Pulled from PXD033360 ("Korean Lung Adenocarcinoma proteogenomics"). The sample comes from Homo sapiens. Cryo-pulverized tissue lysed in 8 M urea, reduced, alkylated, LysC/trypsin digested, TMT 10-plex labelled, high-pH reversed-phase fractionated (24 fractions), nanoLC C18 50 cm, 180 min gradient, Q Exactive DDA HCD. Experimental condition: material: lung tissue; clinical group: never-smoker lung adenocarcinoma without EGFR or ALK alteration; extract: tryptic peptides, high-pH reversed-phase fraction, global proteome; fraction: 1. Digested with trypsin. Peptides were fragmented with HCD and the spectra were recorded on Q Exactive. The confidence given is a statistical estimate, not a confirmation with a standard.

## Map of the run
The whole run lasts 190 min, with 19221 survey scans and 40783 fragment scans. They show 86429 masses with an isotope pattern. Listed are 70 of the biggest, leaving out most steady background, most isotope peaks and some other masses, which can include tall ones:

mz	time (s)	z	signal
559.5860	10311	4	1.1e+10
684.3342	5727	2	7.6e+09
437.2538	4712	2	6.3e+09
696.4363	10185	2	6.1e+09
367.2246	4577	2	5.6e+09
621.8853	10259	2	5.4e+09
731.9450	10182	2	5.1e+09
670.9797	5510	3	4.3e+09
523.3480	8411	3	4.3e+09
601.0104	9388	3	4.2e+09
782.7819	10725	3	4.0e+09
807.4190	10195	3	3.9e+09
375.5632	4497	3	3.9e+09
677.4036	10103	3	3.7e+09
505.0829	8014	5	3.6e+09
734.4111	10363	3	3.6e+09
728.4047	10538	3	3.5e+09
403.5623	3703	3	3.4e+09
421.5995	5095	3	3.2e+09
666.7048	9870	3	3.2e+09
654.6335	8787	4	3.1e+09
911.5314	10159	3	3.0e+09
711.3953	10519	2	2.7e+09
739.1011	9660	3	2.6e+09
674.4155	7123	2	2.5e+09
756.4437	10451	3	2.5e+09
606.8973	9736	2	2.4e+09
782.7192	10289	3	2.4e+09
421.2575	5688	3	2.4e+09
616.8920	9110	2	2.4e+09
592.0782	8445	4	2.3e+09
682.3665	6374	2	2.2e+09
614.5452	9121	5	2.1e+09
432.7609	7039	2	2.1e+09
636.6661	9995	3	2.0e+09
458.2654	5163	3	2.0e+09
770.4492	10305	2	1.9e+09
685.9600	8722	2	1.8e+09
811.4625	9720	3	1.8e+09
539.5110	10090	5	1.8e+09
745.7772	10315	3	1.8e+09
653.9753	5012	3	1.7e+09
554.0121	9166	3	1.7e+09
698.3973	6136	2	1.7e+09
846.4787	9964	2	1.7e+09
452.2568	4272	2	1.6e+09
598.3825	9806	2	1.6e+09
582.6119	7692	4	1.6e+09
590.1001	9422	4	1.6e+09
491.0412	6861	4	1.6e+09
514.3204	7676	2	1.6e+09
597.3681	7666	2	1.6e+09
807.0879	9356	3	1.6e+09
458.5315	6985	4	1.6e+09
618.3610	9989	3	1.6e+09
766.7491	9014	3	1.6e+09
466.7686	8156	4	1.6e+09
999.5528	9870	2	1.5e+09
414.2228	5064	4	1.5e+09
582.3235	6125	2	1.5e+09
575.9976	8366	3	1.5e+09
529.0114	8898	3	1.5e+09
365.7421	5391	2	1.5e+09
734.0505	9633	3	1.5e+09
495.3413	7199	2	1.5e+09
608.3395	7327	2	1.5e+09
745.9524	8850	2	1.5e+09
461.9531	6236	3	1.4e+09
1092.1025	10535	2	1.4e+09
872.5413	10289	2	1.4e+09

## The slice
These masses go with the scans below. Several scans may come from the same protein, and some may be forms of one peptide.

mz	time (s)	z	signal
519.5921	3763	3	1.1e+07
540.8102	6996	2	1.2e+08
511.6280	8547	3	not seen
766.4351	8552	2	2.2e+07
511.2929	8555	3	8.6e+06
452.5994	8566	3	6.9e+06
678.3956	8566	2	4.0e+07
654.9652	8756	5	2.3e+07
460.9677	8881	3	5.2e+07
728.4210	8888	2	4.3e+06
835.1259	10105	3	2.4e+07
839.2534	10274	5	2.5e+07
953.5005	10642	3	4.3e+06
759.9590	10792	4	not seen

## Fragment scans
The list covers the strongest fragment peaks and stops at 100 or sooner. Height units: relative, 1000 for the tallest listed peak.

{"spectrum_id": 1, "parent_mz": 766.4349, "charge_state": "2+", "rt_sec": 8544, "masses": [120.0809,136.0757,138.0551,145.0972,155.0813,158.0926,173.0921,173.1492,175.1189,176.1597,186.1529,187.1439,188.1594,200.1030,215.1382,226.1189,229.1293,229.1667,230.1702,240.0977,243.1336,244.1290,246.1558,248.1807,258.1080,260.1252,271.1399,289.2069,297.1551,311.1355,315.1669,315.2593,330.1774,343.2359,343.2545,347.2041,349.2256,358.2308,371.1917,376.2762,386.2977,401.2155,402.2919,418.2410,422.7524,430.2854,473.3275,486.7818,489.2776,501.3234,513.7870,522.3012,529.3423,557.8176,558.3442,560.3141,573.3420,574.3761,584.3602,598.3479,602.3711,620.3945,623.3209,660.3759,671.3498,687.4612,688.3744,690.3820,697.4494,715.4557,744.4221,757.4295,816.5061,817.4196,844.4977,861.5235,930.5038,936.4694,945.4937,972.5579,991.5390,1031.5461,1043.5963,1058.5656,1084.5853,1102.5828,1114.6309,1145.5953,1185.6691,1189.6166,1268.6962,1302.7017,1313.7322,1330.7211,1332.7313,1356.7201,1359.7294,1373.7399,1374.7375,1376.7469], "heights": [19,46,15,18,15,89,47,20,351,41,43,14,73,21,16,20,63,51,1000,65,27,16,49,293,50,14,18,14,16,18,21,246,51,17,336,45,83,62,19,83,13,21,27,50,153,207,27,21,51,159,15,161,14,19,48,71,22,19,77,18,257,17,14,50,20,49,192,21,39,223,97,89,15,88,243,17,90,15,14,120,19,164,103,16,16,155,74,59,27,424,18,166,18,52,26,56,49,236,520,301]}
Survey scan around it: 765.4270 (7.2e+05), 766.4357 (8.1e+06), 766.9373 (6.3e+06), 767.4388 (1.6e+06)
Proposed sequence: [TMT6plex]-LSATLEQAAATAR (prob. 99%)
Protein: Epiplakin (EPPK1, P58107)
What each peak is: {"175.1189": "y1+", "246.1558": "y2+", "347.2041": "y3+", "418.2410": "y4+", "489.2776": "y5+", "560.3141": "y6+", "688.3744": "y7+", "817.4196": "y8+", "930.5038": "y9+", "1031.5461": "y10+", "1102.5828": "y11+", "1189.6166": "y12+", "343.2545": "b1+", "430.2854": "b2+", "501.3234": "b3+", "602.3711": "b4+", "715.4557": "b5+", "844.4977": "b6+", "972.5579": "b7+", "1043.5963": "b8+", "1114.6309": "b9+", "1185.6691": "b10+", "158.0926": "y1-NH3+", "229.1293": "y2-NH3+", "330.1774": "y3-NH3+", "401.2155": "y4-NH3+", "671.3498": "y7-NH3+", "584.3602": "b4-H2O+", "697.4494": "b5-H2O+", "1268.6962": "b11-H2O+", "315.2593": "a1+", "402.2919": "a2+", "473.3275": "a3+", "574.3761": "a4+", "687.4612": "a5+", "816.5061": "a6+", "757.4295": "precursor-H2O++", "145.0972": "internal AT-CO", "155.0813": "internal AT-H2O", "173.0921": "internal AT", "187.1439": "internal TL-CO", "200.1030": "internal QA", "215.1382": "internal TL", "226.1189": "internal AAT-H2O", "240.0977": "internal EQ-H2O", "243.1336": "internal LE", "244.1290": "internal AAT", "258.1080": "internal EQ", "260.1252": "internal SAT", "271.1399": "internal QAA", "315.1669": "internal AAAT", "371.1917": "internal LEQ", "230.1702": "cleaved tag"}

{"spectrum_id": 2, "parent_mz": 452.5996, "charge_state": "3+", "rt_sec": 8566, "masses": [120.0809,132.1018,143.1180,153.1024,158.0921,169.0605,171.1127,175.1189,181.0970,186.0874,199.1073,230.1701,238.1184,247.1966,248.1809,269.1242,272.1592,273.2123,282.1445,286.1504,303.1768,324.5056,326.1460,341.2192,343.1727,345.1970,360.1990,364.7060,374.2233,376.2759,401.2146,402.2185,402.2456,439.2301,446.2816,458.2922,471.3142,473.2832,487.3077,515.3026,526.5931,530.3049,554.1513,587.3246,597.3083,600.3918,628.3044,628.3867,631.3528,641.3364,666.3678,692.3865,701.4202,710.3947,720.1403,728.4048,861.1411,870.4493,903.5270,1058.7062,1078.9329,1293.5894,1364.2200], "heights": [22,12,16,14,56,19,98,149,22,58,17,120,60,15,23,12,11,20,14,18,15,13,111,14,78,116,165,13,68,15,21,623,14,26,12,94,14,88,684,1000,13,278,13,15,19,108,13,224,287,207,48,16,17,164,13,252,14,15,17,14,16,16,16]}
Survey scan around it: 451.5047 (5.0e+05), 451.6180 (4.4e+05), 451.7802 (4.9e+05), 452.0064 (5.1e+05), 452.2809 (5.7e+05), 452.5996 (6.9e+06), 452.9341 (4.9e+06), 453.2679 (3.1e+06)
Proposed sequence: [TMT6plex]-DGLLPTGLGQR (prob. 99%)
Protein: Epiplakin (EPPK1, P58107)
What each peak is: {"175.1189": "y1+", "303.1768": "y2+", "360.1990": "y3+", "473.2832": "y4+", "530.3049": "y5+", "631.3528": "y6+", "728.4048": "y7+", "364.7060": "y7++", "345.1970": "b1+", "402.2185": "b2+", "515.3026": "b3+", "628.3867": "b4+", "158.0921": "y1-NH3+", "286.1504": "y2-NH3+", "343.1727": "y3-NH3+", "710.3947": "y7-H2O+", "374.2233": "a2+", "487.3077": "a3+", "600.3918": "a4+", "143.1180": "internal GL-CO", "171.1127": "internal GL", "181.0970": "internal PT-H2O", "186.0874": "internal GQ", "199.1073": "internal PT", "272.1592": "internal TGL", "230.1701": "cleaved tag"}

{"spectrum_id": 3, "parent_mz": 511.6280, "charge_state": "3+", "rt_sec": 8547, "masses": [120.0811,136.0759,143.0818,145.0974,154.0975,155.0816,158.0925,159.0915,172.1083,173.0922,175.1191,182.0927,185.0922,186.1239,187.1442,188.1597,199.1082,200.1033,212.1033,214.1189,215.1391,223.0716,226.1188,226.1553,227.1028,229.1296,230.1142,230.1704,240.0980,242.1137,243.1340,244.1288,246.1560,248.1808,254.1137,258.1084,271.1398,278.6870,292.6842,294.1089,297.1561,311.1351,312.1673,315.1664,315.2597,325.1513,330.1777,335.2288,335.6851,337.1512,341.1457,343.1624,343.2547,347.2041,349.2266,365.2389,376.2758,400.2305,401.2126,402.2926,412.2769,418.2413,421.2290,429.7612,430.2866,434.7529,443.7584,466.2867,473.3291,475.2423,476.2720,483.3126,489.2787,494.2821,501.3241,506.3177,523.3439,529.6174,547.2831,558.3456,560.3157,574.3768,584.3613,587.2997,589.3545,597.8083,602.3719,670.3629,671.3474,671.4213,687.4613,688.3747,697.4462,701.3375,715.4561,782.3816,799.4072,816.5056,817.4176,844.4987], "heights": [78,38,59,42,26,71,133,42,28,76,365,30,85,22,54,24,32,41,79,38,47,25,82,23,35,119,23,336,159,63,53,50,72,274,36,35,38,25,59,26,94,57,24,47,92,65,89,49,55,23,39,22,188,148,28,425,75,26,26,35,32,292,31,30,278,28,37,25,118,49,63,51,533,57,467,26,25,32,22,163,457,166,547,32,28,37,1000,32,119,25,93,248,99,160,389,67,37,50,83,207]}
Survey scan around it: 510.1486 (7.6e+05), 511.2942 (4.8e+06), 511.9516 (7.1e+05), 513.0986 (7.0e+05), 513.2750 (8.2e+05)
Proposed sequence: [TMT6plex]-LSATLEQAAATAR as its M+1 isotope (prob. 99%)
Protein: Epiplakin (EPPK1, P58107)
What each peak is: {"175.1191": "y1+", "246.1560": "y2+", "347.2041": "y3+", "418.2413": "y4+", "489.2787": "y5+", "560.3157": "y6+", "688.3747": "y7+", "817.4176": "y8+", "343.2547": "b1+", "430.2866": "b2+", "501.3241": "b3+", "602.3719": "b4+", "715.4561": "b5+", "844.4987": "b6+", "158.0925": "y1-NH3+", "229.1296": "y2-NH3+", "330.1777": "y3-NH3+", "400.2305": "y4-H2O+", "401.2126": "y4-NH3+", "670.3629": "y7-H2O+", "671.3474": "y7-NH3+", "335.6851": "y7-H2O++", "799.4072": "y8-H2O+", "412.2769": "b2-H2O+", "483.3126": "b3-H2O+", "584.3613": "b4-H2O+", "697.4462": "b5-H2O+", "315.2597": "a1+", "402.2926": "a2+", "473.3291": "a3+", "574.3768": "a4+", "687.4613": "a5+", "816.5056": "a6+", "143.0818": "internal AA", "145.0974": "internal AT-CO", "155.0816": "internal AT-H2O", "172.1083": "internal QA-CO", "173.0922": "internal AT", "187.1442": "internal TL-CO", "200.1033": "internal QA", "214.1189": "internal AAA", "215.1391": "internal TL", "226.1188": "internal AAT-H2O", "230.1142": "internal EQ-CO", "240.0980": "internal EQ-H2O", "243.1340": "internal LE", "244.1288": "internal AAT", "258.1084": "internal EQ", "271.1398": "internal QAA", "315.1664": "internal AAAT", "230.1704": "cleaved tag"}

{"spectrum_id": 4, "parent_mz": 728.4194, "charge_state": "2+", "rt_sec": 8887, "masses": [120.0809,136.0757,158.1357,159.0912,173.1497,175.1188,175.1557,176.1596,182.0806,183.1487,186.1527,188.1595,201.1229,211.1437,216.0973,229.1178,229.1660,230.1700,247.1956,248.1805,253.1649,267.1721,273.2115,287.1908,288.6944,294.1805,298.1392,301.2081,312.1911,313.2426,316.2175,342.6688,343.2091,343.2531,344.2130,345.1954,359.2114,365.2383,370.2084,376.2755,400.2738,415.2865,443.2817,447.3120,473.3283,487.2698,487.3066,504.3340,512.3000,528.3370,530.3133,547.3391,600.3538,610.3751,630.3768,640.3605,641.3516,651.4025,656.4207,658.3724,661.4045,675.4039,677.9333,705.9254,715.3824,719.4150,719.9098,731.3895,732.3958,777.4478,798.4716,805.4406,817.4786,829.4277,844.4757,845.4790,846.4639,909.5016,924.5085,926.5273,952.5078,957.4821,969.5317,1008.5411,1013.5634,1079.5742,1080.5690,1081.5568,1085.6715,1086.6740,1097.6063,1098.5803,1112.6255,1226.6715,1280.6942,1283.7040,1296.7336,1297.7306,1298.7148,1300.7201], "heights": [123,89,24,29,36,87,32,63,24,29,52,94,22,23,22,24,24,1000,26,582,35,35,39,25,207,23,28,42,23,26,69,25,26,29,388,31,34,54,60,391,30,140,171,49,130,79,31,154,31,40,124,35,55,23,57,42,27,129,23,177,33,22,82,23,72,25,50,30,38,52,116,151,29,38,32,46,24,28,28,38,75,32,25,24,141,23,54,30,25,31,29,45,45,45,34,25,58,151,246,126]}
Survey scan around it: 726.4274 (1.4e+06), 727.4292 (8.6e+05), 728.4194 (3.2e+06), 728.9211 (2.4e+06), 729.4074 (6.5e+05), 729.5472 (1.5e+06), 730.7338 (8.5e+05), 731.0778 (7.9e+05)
Proposed sequence: [TMT6plex]-NVSQFFQK[TMT6plex] (prob. 99%)
Protein: Serine/threonine-protein kinase RIO3 (RIOK3, O14730)
What each peak is: {"376.2755": "y1+", "504.3340": "y2+", "651.4025": "y3+", "798.4716": "y4+", "926.5273": "y5+", "1013.5634": "y6+", "1112.6255": "y7+", "344.2130": "b1+", "443.2817": "b2+", "530.3133": "b3+", "658.3724": "b4+", "805.4406": "b5+", "952.5078": "b6+", "1080.5690": "b7+", "487.3066": "y2-NH3+", "909.5016": "y5-NH3+", "512.3000": "b3-H2O+", "640.3605": "b4-H2O+", "641.3516": "b4-NH3+", "316.2175": "a1+", "415.2865": "a2+", "630.3768": "a4+", "777.4478": "a5+", "924.5085": "a6+", "719.4150": "precursor-H2O++", "719.9098": "precursor-NH3++", "120.0809": "imm F", "230.1700": "cleaved tag"}

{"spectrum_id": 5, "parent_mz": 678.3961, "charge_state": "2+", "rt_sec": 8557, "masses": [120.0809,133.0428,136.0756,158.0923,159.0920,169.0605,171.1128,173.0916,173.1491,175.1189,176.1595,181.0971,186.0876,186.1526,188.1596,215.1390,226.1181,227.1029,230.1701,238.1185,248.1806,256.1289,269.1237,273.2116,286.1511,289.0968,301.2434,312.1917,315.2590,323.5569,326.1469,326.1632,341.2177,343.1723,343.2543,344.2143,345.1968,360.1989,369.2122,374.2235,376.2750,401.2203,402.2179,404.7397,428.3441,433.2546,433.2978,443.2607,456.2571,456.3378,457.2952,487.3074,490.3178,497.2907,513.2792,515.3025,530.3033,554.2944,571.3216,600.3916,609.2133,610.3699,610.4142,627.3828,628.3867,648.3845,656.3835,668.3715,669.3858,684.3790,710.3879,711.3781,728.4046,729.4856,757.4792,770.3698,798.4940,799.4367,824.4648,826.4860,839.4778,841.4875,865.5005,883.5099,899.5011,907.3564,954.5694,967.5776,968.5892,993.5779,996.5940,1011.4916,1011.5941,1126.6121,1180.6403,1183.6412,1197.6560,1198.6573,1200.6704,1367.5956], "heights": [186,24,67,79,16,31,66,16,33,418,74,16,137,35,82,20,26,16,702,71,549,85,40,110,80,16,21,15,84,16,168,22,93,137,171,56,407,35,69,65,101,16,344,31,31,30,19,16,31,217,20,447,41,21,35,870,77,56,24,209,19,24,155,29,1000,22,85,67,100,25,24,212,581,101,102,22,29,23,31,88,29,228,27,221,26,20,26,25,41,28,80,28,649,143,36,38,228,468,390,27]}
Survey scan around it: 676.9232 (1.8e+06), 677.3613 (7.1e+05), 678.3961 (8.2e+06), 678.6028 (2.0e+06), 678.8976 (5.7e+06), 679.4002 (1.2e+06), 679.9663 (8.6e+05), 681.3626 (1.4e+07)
Same neutral mass as scan 2, at another charge and at about the same time. Recurring here: that scan's b1+, b2+, b3+, b4+, y1+, y3+, y5+ and y7+.
Proposed sequence: [TMT6plex]-DGLLPTGLGQR (prob. 99%)
Protein: Epiplakin (EPPK1, P58107)
What each peak is: {"175.1189": "y1+", "360.1989": "y3+", "530.3033": "y5+", "728.4046": "y7+", "841.4875": "y8+", "954.5694": "y9+", "1011.5941": "y10+", "345.1968": "b1+", "402.2179": "b2+", "515.3025": "b3+", "628.3867": "b4+", "826.4860": "b6+", "883.5099": "b7+", "996.5940": "b8+", "158.0923": "y1-NH3+", "286.1511": "y2-NH3+", "343.1723": "y3-NH3+", "456.2571": "y4-NH3+", "513.2792": "y5-NH3+", "710.3879": "y7-H2O+", "711.3781": "y7-NH3+", "824.4648": "y8-NH3+", "993.5779": "y10-H2O+", "497.2907": "b3-H2O+", "610.3699": "b4-H2O+", "865.5005": "b7-H2O+", "374.2235": "a2+", "487.3074": "a3+", "600.3916": "a4+", "798.4940": "a6+", "669.3858": "precursor-H2O++", "171.1128": "internal GL", "186.0876": "internal GQ", "238.1185": "internal PTG-H2O", "256.1289": "internal PTG", "312.1917": "internal LPT", "369.2122": "internal LPTG", "554.2944": "internal PTGLGQ", "230.1701": "cleaved tag"}

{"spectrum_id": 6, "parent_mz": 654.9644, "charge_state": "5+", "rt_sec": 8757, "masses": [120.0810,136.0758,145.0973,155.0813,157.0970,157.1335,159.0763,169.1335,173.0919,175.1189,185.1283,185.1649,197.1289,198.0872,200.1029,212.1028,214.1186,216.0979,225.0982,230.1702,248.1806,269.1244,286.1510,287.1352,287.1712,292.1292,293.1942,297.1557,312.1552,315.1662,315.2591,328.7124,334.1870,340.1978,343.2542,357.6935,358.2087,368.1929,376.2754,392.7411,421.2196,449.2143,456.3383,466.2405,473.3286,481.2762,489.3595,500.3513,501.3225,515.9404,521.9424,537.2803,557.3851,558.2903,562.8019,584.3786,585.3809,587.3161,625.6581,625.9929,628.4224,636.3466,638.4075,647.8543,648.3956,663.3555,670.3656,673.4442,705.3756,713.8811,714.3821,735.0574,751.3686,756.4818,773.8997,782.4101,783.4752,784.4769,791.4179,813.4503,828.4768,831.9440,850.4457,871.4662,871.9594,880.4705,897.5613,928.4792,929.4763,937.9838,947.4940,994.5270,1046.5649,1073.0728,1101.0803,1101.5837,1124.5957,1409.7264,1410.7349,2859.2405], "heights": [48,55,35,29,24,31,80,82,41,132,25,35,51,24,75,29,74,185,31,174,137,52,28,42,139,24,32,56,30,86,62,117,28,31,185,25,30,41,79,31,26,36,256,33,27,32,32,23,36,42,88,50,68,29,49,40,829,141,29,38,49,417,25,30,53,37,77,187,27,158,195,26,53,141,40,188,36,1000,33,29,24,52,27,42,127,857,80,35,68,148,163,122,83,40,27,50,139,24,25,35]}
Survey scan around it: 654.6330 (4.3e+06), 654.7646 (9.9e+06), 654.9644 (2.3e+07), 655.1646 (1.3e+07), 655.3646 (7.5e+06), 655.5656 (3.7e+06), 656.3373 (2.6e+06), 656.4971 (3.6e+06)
Proposed sequence: [TMT6plex]-LLEAQIATGGVIDPVHSHRVPVDVAYQR as its M+1 isotope (prob. 99%)
Protein: Epiplakin (EPPK1, P58107)
What each peak is: {"175.1189": "y1+", "466.2405": "y3+", "537.2803": "y4+", "636.3466": "y5+", "751.3686": "y6+", "850.4457": "y7+", "947.4940": "y8+", "1046.5649": "y9+", "670.3656": "y11++", "713.8811": "y12++", "782.4101": "y13++", "521.9424": "y13+++", "831.9440": "y14++", "880.4705": "y15++", "587.3161": "y15+++", "937.9838": "y16++", "625.6581": "y16+++", "994.5270": "y17++", "663.3555": "y17+++", "1101.0803": "y20++", "343.2542": "b1+", "456.3383": "b2+", "585.3809": "b3+", "784.4769": "b5+", "897.5613": "b6+", "286.1510": "y2-NH3+", "449.2143": "y3-NH3+", "929.4763": "y8-H2O+", "1409.7264": "y12-NH3+", "773.8997": "y13-NH3++", "871.4662": "y15-H2O++", "871.9594": "y15-NH3++", "638.4075": "b4-H2O+", "315.2591": "a1+", "557.3851": "a3+", "756.4818": "a5+", "145.0973": "internal AT-CO", "155.0813": "internal AT-H2O", "157.0970": "internal GV", "157.1335": "internal IA-CO", "159.0763": "internal TG", "169.1335": "internal PV-CO", "173.0919": "internal AT", "185.1283": "internal IA", "197.1289": "internal PV", "198.0872": "internal TGG-H2O", "200.1029": "internal AQ", "214.1186": "internal GGV", "216.0979": "internal TGG", "225.0982": "internal HS", "287.1352": "internal ATGG", "292.1292": "internal YQ", "312.1552": "internal DPV", "315.1662": "internal TGGV", "334.1870": "internal PVH", "421.2196": "internal PVHS", "714.3821": "internal PVHSHR", "136.0758": "imm Y", "230.1702": "cleaved tag", "625.9929": "y16+++ iso1", "1101.5837": "y20++ iso1", "1410.7349": "y12-NH3+ iso1"}

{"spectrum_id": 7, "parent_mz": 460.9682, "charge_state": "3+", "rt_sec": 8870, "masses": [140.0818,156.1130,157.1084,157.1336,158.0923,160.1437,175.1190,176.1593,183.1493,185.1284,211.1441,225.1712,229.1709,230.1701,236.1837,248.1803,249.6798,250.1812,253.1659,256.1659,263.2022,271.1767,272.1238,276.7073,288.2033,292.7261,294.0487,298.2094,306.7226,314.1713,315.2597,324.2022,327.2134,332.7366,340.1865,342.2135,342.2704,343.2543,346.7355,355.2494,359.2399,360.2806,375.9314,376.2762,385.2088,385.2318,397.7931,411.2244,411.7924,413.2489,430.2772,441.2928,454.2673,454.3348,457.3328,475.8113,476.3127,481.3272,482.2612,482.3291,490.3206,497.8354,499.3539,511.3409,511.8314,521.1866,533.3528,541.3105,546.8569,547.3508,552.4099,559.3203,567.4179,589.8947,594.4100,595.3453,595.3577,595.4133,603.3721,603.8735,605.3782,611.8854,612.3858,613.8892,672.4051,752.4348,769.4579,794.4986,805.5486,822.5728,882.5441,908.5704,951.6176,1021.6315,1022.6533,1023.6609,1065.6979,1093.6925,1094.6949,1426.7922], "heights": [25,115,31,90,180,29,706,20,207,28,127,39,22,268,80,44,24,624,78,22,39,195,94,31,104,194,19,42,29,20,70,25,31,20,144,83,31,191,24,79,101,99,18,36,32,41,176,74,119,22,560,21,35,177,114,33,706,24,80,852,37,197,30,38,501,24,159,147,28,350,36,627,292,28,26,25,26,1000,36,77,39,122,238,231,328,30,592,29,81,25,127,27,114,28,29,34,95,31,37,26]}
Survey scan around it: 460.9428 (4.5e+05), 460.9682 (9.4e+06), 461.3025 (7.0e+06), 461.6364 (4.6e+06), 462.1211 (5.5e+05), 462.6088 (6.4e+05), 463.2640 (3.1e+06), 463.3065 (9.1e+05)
Proposed sequence: [TMT6plex]-LRLPLEAALR (prob. 99%)
Protein: Epiplakin (EPPK1, P58107)
What each peak is: {"175.1190": "y1+", "288.2033": "y2+", "359.2399": "y3+", "430.2772": "y4+", "559.3203": "y5+", "672.4051": "y6+", "769.4579": "y7+", "385.2318": "y7++", "882.5441": "y8+", "343.2543": "b1+", "499.3539": "b2+", "250.1812": "b2++", "306.7226": "b3++", "355.2494": "b4++", "822.5728": "b5+", "411.7924": "b5++", "951.6176": "b6+", "476.3127": "b6++", "1022.6533": "b7+", "511.8314": "b7++", "1093.6925": "b8+", "547.3508": "b8++", "157.1084": "y1-H2O+", "158.0923": "y1-NH3+", "271.1767": "y2-NH3+", "342.2135": "y3-NH3+", "413.2489": "y4-NH3+", "541.3105": "y5-H2O+", "752.4348": "y7-NH3+", "482.3291": "b2-NH3+", "595.4133": "b3-NH3+", "298.2094": "b3-NH3++", "346.7355": "b4-NH3++", "805.5486": "b5-NH3+", "315.2597": "a1+", "1065.6979": "a8+", "157.1336": "internal AL-CO", "183.1493": "internal LP-CO", "185.1284": "internal AL", "211.1441": "internal LP", "256.1659": "internal AAL", "272.1238": "internal EAA", "314.1713": "internal LEA", "340.1865": "internal PLE", "385.2088": "internal LEAA", "411.2244": "internal PLEA", "482.2612": "internal PLEAA", "595.3453": "internal PLEAAL", "230.1701": "cleaved tag", "1023.6609": "b7+ iso1", "1094.6949": "b8+ iso1"}

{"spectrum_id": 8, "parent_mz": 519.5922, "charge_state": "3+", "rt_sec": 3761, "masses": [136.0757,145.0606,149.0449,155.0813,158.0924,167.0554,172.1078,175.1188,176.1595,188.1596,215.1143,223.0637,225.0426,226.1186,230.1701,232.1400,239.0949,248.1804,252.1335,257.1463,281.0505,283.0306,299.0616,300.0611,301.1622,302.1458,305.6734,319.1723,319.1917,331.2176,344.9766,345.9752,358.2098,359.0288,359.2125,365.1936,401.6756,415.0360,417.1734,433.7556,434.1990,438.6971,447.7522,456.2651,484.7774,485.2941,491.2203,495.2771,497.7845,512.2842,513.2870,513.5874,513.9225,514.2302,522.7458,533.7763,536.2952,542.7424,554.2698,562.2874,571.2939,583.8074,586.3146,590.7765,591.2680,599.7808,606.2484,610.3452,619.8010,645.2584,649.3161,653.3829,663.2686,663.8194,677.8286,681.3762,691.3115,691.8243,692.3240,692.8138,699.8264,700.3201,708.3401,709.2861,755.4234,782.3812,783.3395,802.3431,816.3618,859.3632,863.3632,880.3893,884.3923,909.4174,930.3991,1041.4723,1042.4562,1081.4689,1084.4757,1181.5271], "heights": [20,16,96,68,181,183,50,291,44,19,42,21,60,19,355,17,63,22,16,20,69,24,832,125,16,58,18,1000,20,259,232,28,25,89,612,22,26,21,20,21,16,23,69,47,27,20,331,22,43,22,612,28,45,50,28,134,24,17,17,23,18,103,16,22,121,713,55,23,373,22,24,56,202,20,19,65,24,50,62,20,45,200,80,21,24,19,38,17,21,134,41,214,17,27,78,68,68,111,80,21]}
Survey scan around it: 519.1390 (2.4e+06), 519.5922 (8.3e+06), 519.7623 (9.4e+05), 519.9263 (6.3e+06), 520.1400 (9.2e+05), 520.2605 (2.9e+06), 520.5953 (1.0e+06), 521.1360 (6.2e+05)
Proposed sequence: [TMT6plex]-EPGPAGRGDGDSGR (prob. 99%)
Protein: Epiplakin (EPPK1, P58107)
What each peak is: {"175.1188": "y1+", "232.1400": "y2+", "319.1723": "y3+", "434.1990": "y4+", "491.2203": "y5+", "606.2484": "y6+", "663.2686": "y7+", "438.6971": "y9++", "522.7458": "y11++", "599.7808": "y13++", "359.2125": "b1+", "456.2651": "b2+", "513.2870": "b3+", "610.3452": "b4+", "681.3762": "b5+", "447.7522": "b7++", "533.7763": "b9++", "562.2874": "b10++", "619.8010": "b11++", "691.8243": "b13++", "158.0924": "y1-NH3+", "215.1143": "y2-NH3+", "301.1622": "y3-H2O+", "302.1458": "y3-NH3+", "417.1734": "y4-NH3+", "645.2584": "y7-H2O+", "802.3431": "y8-NH3+", "401.6756": "y8-NH3++", "859.3632": "y9-NH3+", "930.3991": "y10-NH3+", "514.2302": "y11-NH3++", "1084.4757": "y12-NH3+", "542.7424": "y12-NH3++", "1181.5271": "y13-NH3+", "590.7765": "y13-H2O++", "591.2680": "y13-NH3++", "495.2771": "b3-H2O+", "331.2176": "a1+", "485.2941": "a3+", "653.3829": "a5+", "513.5874": "precursor-H2O+++", "145.0606": "internal SG", "155.0813": "internal PG", "226.1186": "internal GPA", "252.1335": "internal PGP", "536.2952": "internal PGPAGR", "554.2698": "internal PAGRGD", "230.1701": "cleaved tag", "513.9225": "precursor-H2O+++ iso1", "692.3240": "b13++ iso1"}

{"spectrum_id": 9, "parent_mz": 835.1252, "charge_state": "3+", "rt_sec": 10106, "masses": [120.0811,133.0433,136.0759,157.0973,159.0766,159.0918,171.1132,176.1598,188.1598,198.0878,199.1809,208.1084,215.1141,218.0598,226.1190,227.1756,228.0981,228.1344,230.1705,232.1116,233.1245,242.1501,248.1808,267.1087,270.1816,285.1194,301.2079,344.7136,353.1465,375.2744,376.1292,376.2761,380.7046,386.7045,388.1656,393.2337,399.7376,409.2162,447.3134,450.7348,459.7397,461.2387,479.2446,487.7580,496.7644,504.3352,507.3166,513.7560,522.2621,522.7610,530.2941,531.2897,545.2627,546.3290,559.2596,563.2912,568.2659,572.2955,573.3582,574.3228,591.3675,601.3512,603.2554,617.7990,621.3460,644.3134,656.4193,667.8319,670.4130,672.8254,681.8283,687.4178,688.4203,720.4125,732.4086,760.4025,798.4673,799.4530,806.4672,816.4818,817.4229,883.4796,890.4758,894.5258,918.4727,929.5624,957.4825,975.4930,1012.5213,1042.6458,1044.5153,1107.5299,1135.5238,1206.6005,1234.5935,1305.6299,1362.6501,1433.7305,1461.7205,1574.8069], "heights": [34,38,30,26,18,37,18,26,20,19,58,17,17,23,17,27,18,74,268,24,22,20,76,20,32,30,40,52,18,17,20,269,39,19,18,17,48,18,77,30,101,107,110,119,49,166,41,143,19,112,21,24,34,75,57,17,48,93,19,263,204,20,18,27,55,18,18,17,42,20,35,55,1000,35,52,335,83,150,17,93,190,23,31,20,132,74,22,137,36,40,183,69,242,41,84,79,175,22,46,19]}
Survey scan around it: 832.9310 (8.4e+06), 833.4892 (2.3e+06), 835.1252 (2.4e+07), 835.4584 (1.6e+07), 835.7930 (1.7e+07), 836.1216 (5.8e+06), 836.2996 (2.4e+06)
Proposed sequence: [TMT6plex]-AC[Carbamidomethyl]LWGTGC[Carbamidomethyl]VAGVLLQPSGAK[TMT6plex] (prob. 99%)
Protein: Epiplakin (EPPK1, P58107)
What each peak is: {"376.2761": "y1+", "447.3134": "y2+", "504.3352": "y3+", "591.3675": "y4+", "688.4203": "y5+", "344.7136": "y5++", "816.4818": "y6+", "929.5624": "y7+", "1042.6458": "y8+", "301.2079": "b1+", "461.2387": "b2+", "574.3228": "b3+", "760.4025": "b4+", "817.4229": "b5+", "918.4727": "b6+", "975.4930": "b7+", "1135.5238": "b8+", "1234.5935": "b9+", "1305.6299": "b10+", "1362.6501": "b11+", "1461.7205": "b12+", "1574.8069": "b13+", "573.3582": "y4-H2O+", "670.4130": "y5-H2O+", "798.4673": "y6-H2O+", "799.4530": "y6-NH3+", "399.7376": "y6-H2O++", "957.4825": "b7-H2O+", "546.3290": "a3+", "732.4086": "a4+", "890.4758": "a6+", "1107.5299": "a8+", "1206.6005": "a9+", "1433.7305": "a12+", "157.0973": "internal GV", "159.0766": "internal GT", "171.1132": "internal VA", "199.1809": "internal LL-CO", "218.0598": "internal GC[Carbamidomethyl]", "226.1190": "internal QP", "227.1756": "internal LL", "228.1344": "internal VAG", "242.1501": "internal LQ", "270.1816": "internal GVL", "376.1292": "internal GTGC[Carbamidomethyl]", "388.1656": "internal GC[Carbamidomethyl]VA", "133.0433": "imm C(cam)", "159.0918": "imm W", "230.1705": "cleaved tag"}
Apparently also in the isolation window: [TMT6plex]-YVEVYEINNEDVDALMK[TMT6plex] [z=3] - y2+ 507.3166, b3+ 621.3460, b4+ 720.4125, y5+ 806.4672, b5+ 883.4796, b6+ 1012.5213

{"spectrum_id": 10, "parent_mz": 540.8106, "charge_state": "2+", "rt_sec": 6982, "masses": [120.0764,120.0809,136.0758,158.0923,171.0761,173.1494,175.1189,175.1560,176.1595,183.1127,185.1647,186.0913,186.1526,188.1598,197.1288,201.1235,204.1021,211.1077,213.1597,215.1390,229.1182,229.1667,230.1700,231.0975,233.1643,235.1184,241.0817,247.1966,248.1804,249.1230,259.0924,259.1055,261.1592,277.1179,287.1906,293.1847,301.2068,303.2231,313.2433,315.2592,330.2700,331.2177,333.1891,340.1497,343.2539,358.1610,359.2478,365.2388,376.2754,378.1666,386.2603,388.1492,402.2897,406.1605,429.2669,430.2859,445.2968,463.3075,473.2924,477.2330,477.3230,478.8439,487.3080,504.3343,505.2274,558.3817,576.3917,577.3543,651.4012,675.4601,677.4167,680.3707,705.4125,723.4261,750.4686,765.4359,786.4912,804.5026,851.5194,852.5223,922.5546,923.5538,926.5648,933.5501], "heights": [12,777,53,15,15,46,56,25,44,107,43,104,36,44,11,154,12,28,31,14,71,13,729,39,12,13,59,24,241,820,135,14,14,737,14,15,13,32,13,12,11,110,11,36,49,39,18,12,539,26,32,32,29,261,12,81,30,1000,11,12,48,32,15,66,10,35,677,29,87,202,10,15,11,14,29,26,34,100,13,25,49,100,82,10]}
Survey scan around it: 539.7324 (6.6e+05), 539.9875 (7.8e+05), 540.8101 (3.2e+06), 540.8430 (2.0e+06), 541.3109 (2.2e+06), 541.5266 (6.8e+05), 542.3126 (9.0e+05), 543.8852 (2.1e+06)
Proposed sequence: FEEVLSK[TMT6plex] (prob. 85%); else FEEVISK[TMT6plex] (prob. 10%)
These differ only by I and L, which have the same mass.
Protein: Protein Niban 2 (NIBAN2, Q96TA1) (or a close relative)
What each peak is for the first candidate: {"376.2754": "y1+", "463.3075": "y2+", "576.3917": "y3+", "675.4601": "y4+", "804.5026": "y5+", "933.5501": "y6+", "277.1179": "b2+", "406.1605": "b3+", "505.2274": "b4+", "359.2478": "y1-NH3+", "445.2968": "y2-H2O+", "558.3817": "y3-H2O+", "786.4912": "y5-H2O+", "259.1055": "b2-H2O+", "388.1492": "b3-H2O+", "249.1230": "a2+", "378.1666": "a3+", "477.2330": "a4+", "183.1127": "internal LS-H2O", "185.1647": "internal VL-CO", "201.1235": "internal LS", "211.1077": "internal EV-H2O", "213.1597": "internal VL", "229.1182": "internal EV", "231.0975": "internal EE-CO", "241.0817": "internal EE-H2O", "259.0924": "internal EE", "340.1497": "internal EEV-H2O", "358.1610": "internal EEV", "120.0809": "imm F", "230.1700": "cleaved tag"}

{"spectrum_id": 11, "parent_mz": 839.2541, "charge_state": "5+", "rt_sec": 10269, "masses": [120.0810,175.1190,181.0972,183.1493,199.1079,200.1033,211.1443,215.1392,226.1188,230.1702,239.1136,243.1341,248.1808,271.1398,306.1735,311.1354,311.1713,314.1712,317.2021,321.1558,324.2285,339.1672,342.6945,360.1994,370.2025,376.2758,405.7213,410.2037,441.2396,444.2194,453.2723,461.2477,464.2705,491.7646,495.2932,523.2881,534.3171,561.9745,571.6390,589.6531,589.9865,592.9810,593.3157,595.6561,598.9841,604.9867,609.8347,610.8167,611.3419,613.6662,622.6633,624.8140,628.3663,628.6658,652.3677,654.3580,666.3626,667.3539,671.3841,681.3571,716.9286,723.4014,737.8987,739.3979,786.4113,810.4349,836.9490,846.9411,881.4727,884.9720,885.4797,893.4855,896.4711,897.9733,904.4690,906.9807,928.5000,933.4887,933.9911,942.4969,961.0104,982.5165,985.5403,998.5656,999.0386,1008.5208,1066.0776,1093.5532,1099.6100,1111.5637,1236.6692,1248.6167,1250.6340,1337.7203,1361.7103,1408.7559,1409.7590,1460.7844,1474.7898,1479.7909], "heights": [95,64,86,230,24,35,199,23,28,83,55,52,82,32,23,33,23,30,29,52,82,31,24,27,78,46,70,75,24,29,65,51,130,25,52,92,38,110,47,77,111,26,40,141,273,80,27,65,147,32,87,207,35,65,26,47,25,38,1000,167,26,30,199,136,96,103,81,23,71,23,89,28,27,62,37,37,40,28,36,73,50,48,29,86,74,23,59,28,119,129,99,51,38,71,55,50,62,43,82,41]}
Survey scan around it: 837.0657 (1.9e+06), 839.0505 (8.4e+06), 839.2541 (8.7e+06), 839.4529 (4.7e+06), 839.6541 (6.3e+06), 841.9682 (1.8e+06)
Proposed sequence: [TMT6plex]-SFFQAATEHLLPM[Oxidation]GTALPLLEAQAATHTLVDPITGQR as its M+1 isotope (prob. 70%); else [TMT6plex]-SFFQAATEHLLP[Oxidation]MGTALPLLEAQAATHTLVDPITGQR as its M+1 isotope (prob. 15%)
Localization is not certain.
Protein: Epiplakin (EPPK1, P58107)
What each peak is for the first candidate: {"175.1190": "y1+", "360.1994": "y3+", "461.2477": "y4+", "671.3841": "y6+", "786.4113": "y7+", "885.4797": "y8+", "998.5656": "y9+", "1099.6100": "y10+", "1236.6692": "y11+", "1337.7203": "y12+", "1408.7559": "y13+", "1479.7909": "y14+", "904.4690": "y17++", "961.0104": "y18++", "1066.0776": "y20++", "317.2021": "b1+", "464.2705": "b2+", "611.3419": "b3+", "739.3979": "b4+", "810.4349": "b5+", "881.4727": "b6+", "982.5165": "b7+", "1111.5637": "b8+", "1248.6167": "b9+", "624.8140": "b9++", "1361.7103": "b10+", "681.3571": "b10++", "1474.7898": "b11+", "737.8987": "b11++", "444.2194": "y4-NH3+", "654.3580": "y6-NH3+", "609.8347": "y11-H2O++", "1093.5532": "b8-H2O+", "183.1493": "internal LP-CO", "200.1033": "internal QA", "211.1443": "internal LP", "215.1392": "internal TL", "239.1136": "internal TH", "243.1341": "internal LE", "271.1398": "internal QAA", "314.1712": "internal LEA", "324.2285": "internal LLP", "453.2723": "internal PLLE", "652.3677": "internal PLLEAQ", "120.0810": "imm F", "230.1702": "cleaved tag", "1409.7590": "y13+ iso1"}

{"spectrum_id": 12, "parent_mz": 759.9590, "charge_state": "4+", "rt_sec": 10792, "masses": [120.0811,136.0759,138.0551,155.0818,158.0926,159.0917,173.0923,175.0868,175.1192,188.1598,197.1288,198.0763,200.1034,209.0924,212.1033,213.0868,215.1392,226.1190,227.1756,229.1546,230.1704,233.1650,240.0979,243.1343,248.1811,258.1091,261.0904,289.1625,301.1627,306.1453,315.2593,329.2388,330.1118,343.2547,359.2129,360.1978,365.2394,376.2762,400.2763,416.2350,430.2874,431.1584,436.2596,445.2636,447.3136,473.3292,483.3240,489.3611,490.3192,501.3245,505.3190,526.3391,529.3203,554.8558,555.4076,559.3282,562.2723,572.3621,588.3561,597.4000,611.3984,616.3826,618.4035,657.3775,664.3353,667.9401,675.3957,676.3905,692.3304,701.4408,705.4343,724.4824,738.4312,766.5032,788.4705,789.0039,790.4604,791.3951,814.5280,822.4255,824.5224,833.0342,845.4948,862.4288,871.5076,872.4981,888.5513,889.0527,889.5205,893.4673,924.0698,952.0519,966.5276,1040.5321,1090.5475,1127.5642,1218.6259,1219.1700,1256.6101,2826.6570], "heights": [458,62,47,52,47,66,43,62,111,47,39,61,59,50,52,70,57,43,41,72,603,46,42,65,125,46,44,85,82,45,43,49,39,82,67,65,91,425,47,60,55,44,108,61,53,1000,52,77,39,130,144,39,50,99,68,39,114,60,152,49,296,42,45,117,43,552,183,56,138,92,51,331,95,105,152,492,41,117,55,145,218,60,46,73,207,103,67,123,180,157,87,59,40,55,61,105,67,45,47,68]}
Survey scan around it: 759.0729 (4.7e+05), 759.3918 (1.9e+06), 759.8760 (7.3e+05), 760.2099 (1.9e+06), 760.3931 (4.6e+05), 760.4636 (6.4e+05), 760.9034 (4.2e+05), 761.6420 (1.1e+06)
Proposed sequence: [TMT6plex]-GLLRPGTALILLEAQAATGFIIDPK[TMT6plex] (prob. 98%)
Protein: Epiplakin (EPPK1, P58107)
What each peak is: {"376.2762": "y1+", "473.3292": "y2+", "588.3561": "y3+", "701.4408": "y4+", "814.5280": "y5+", "400.2763": "b2+", "554.8558": "b9++", "611.3984": "b10++", "667.9401": "b11++", "724.4824": "b12++", "789.0039": "b13++", "824.5224": "b14++", "888.5513": "b15++", "924.0698": "b16++", "155.0818": "internal PG", "173.0923": "internal TA", "200.1034": "internal AQ", "213.0868": "internal DP", "215.1392": "internal LE-CO", "227.1756": "internal LL", "243.1343": "internal LE", "306.1453": "internal TGF", "120.0811": "imm F", "230.1704": "cleaved tag", "889.0527": "b15++ iso1"}

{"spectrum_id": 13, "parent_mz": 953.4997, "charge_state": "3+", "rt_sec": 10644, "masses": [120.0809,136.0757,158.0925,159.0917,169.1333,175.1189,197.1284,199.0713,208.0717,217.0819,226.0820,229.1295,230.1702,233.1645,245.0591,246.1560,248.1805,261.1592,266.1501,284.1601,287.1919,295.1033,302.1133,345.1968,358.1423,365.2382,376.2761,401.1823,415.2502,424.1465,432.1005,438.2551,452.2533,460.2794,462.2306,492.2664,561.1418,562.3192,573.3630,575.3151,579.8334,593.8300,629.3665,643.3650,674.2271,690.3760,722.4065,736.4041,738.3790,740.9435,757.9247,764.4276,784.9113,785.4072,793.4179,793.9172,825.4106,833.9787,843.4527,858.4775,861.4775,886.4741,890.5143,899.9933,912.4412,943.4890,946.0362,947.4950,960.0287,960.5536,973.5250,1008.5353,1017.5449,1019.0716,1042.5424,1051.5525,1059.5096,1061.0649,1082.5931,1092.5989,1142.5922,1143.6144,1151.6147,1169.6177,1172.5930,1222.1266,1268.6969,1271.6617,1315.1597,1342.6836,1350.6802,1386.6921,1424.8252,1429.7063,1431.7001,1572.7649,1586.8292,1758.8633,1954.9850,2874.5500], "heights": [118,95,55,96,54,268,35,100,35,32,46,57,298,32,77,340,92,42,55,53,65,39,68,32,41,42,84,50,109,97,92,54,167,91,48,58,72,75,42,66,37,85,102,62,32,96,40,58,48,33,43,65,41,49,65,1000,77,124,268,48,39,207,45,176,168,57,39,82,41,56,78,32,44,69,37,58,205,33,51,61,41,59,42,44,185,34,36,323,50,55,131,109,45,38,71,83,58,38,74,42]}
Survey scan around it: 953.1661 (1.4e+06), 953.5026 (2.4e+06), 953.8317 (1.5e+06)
Proposed sequence: [TMT6plex]-GQFQGRPVSVWDVLFSSYLSEAR as its M+1 isotope (prob. 99%)
Protein: Epiplakin (EPPK1, P58107)
What each peak is: {"175.1189": "y1+", "246.1560": "y2+", "462.2306": "y4+", "575.3151": "y5+", "738.3790": "y6+", "825.4106": "y7+", "912.4412": "y8+", "1059.5096": "y9+", "1172.5930": "y10+", "1271.6617": "y11+", "1386.6921": "y12+", "1572.7649": "y13+", "1758.8633": "y15+", "1954.9850": "y17+", "1222.1266": "y21++", "287.1919": "b1+", "415.2502": "b2+", "562.3192": "b3+", "690.3760": "b4+", "452.2533": "b6++", "593.8300": "b9++", "643.3650": "b10++", "736.4041": "b11++", "1586.8292": "b12+", "793.9172": "b12++", "843.4527": "b13++", "899.9933": "b14++", "973.5250": "b15++", "158.0925": "y1-NH3+", "229.1295": "y2-NH3+", "886.4741": "b6-NH3+", "492.2664": "b7-NH3++", "1082.5931": "b8-NH3+", "1169.6177": "b9-NH3+", "1268.6969": "b10-NH3+", "784.9113": "b12-H2O++", "785.4072": "b12-NH3++", "1008.5353": "b16-NH3++", "1051.5525": "b17-H2O++", "947.4950": "precursor-NH3+++", "169.1333": "internal PV-CO", "197.1284": "internal PV", "199.0713": "internal SE-H2O", "217.0819": "internal SE", "233.1645": "internal LF-CO", "261.1592": "internal LF", "266.1501": "internal PVS-H2O", "284.1601": "internal PVS", "302.1133": "internal WD", "401.1823": "internal VWD", "120.0809": "imm F", "136.0757": "imm Y", "159.0917": "imm W", "230.1702": "cleaved tag"}

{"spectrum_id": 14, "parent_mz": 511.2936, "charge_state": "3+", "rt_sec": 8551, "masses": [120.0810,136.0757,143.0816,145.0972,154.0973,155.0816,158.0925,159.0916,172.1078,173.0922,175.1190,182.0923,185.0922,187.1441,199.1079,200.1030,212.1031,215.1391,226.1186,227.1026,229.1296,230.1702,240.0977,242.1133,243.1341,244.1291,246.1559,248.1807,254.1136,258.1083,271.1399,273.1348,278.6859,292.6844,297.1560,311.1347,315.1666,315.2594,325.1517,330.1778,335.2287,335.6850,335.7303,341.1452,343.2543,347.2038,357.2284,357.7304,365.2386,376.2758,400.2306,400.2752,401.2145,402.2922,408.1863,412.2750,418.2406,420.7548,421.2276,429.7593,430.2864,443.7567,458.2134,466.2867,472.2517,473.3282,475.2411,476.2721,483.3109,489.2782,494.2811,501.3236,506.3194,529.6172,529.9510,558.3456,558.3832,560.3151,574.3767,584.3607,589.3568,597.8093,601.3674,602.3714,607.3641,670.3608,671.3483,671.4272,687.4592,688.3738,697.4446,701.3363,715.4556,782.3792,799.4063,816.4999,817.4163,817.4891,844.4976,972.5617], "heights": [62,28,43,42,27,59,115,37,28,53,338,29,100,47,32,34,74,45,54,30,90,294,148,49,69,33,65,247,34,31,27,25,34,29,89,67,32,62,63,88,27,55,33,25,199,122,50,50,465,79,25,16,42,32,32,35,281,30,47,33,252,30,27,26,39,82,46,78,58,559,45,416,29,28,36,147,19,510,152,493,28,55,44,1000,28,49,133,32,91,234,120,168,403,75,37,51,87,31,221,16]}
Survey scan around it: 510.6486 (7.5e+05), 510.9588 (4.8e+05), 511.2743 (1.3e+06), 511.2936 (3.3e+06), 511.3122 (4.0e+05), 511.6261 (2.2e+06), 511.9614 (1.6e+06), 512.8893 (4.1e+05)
The same neutral mass as scan 1, in a different charge state and at about the same time. Recurring here: scan 1's y1+, y2+, y3+, y4+, y5+, y6+, y7+ and y8+.
Proposed sequence: [TMT6plex]-LSATLEQAAATAR (prob. 99%)
Protein: Epiplakin (EPPK1, P58107)
What each peak is: {"175.1190": "y1+", "246.1559": "y2+", "347.2038": "y3+", "418.2406": "y4+", "489.2782": "y5+", "560.3151": "y6+", "688.3738": "y7+", "817.4163": "y8+", "343.2543": "b1+", "430.2864": "b2+", "501.3236": "b3+", "602.3714": "b4+", "715.4556": "b5+", "844.4976": "b6+", "972.5617": "b7+", "158.0925": "y1-NH3+", "229.1296": "y2-NH3+", "330.1778": "y3-NH3+", "400.2306": "y4-H2O+", "401.2145": "y4-NH3+", "472.2517": "y5-NH3+", "670.3608": "y7-H2O+", "671.3483": "y7-NH3+", "335.6850": "y7-H2O++", "799.4063": "y8-H2O+", "412.2750": "b2-H2O+", "483.3109": "b3-H2O+", "584.3607": "b4-H2O+", "697.4446": "b5-H2O+", "315.2594": "a1+", "402.2922": "a2+", "473.3282": "a3+", "574.3767": "a4+", "687.4592": "a5+", "816.4999": "a6+", "143.0816": "internal AA", "145.0972": "internal AT-CO", "155.0816": "internal AT-H2O", "172.1078": "internal QA-CO", "173.0922": "internal AT", "187.1441": "internal TL-CO", "200.1030": "internal QA", "215.1391": "internal TL", "226.1186": "internal AAT-H2O", "240.0977": "internal EQ-H2O", "243.1341": "internal LE", "244.1291": "internal AAT", "258.1083": "internal EQ", "271.1399": "internal QAA", "315.1666": "internal AAAT", "230.1702": "cleaved tag"}

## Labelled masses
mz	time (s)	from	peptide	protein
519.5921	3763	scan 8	[TMT6plex]-EPGPAGRGDGDSGR	EPPK1
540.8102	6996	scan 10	FEEVLSK[TMT6plex]	NIBAN2 (or a close relative)
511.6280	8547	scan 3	[TMT6plex]-LSATLEQAAATAR as its M+1 isotope	EPPK1
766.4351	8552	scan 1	[TMT6plex]-LSATLEQAAATAR	EPPK1
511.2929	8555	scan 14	[TMT6plex]-LSATLEQAAATAR	EPPK1
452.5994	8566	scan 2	[TMT6plex]-DGLLPTGLGQR	EPPK1
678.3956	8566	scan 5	[TMT6plex]-DGLLPTGLGQR	EPPK1
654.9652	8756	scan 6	[TMT6plex]-LLEAQIATGGVIDPVHSHRVPVDVAYQR as its M+1 isotope	EPPK1
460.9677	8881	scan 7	[TMT6plex]-LRLPLEAALR	EPPK1
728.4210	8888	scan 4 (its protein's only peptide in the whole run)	[TMT6plex]-NVSQFFQK[TMT6plex]	RIOK3 (rests on one peptide)
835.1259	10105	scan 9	[TMT6plex]-AC[Carbamidomethyl]LWGTGC[Carbamidomethyl]VAGVLLQPSGAK[TMT6plex]	EPPK1
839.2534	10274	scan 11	[TMT6plex]-SFFQAATEHLLPM[Oxidation]GTALPLLEAQAATHTLVDPITGQR as its M+1 isotope (site uncertain)	EPPK1
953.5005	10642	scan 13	[TMT6plex]-GQFQGRPVSVWDVLFSSYLSEAR as its M+1 isotope	EPPK1
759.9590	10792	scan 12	[TMT6plex]-GLLRPGTALILLEAQAATGFIIDPK[TMT6plex]	EPPK1

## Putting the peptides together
- Scans 1, 2, 3, 5, 6, 7, 8, 9, 11, 12, 13 and 14: 9 peptides of Epiplakin (EPPK1, P58107). These scans cover residues 300-336, 411-420, 545-557, 633-657, 1240-1259, 1268-1278, 2597-2610, 2650-2672 and 2874-2901 of its 5088 residues.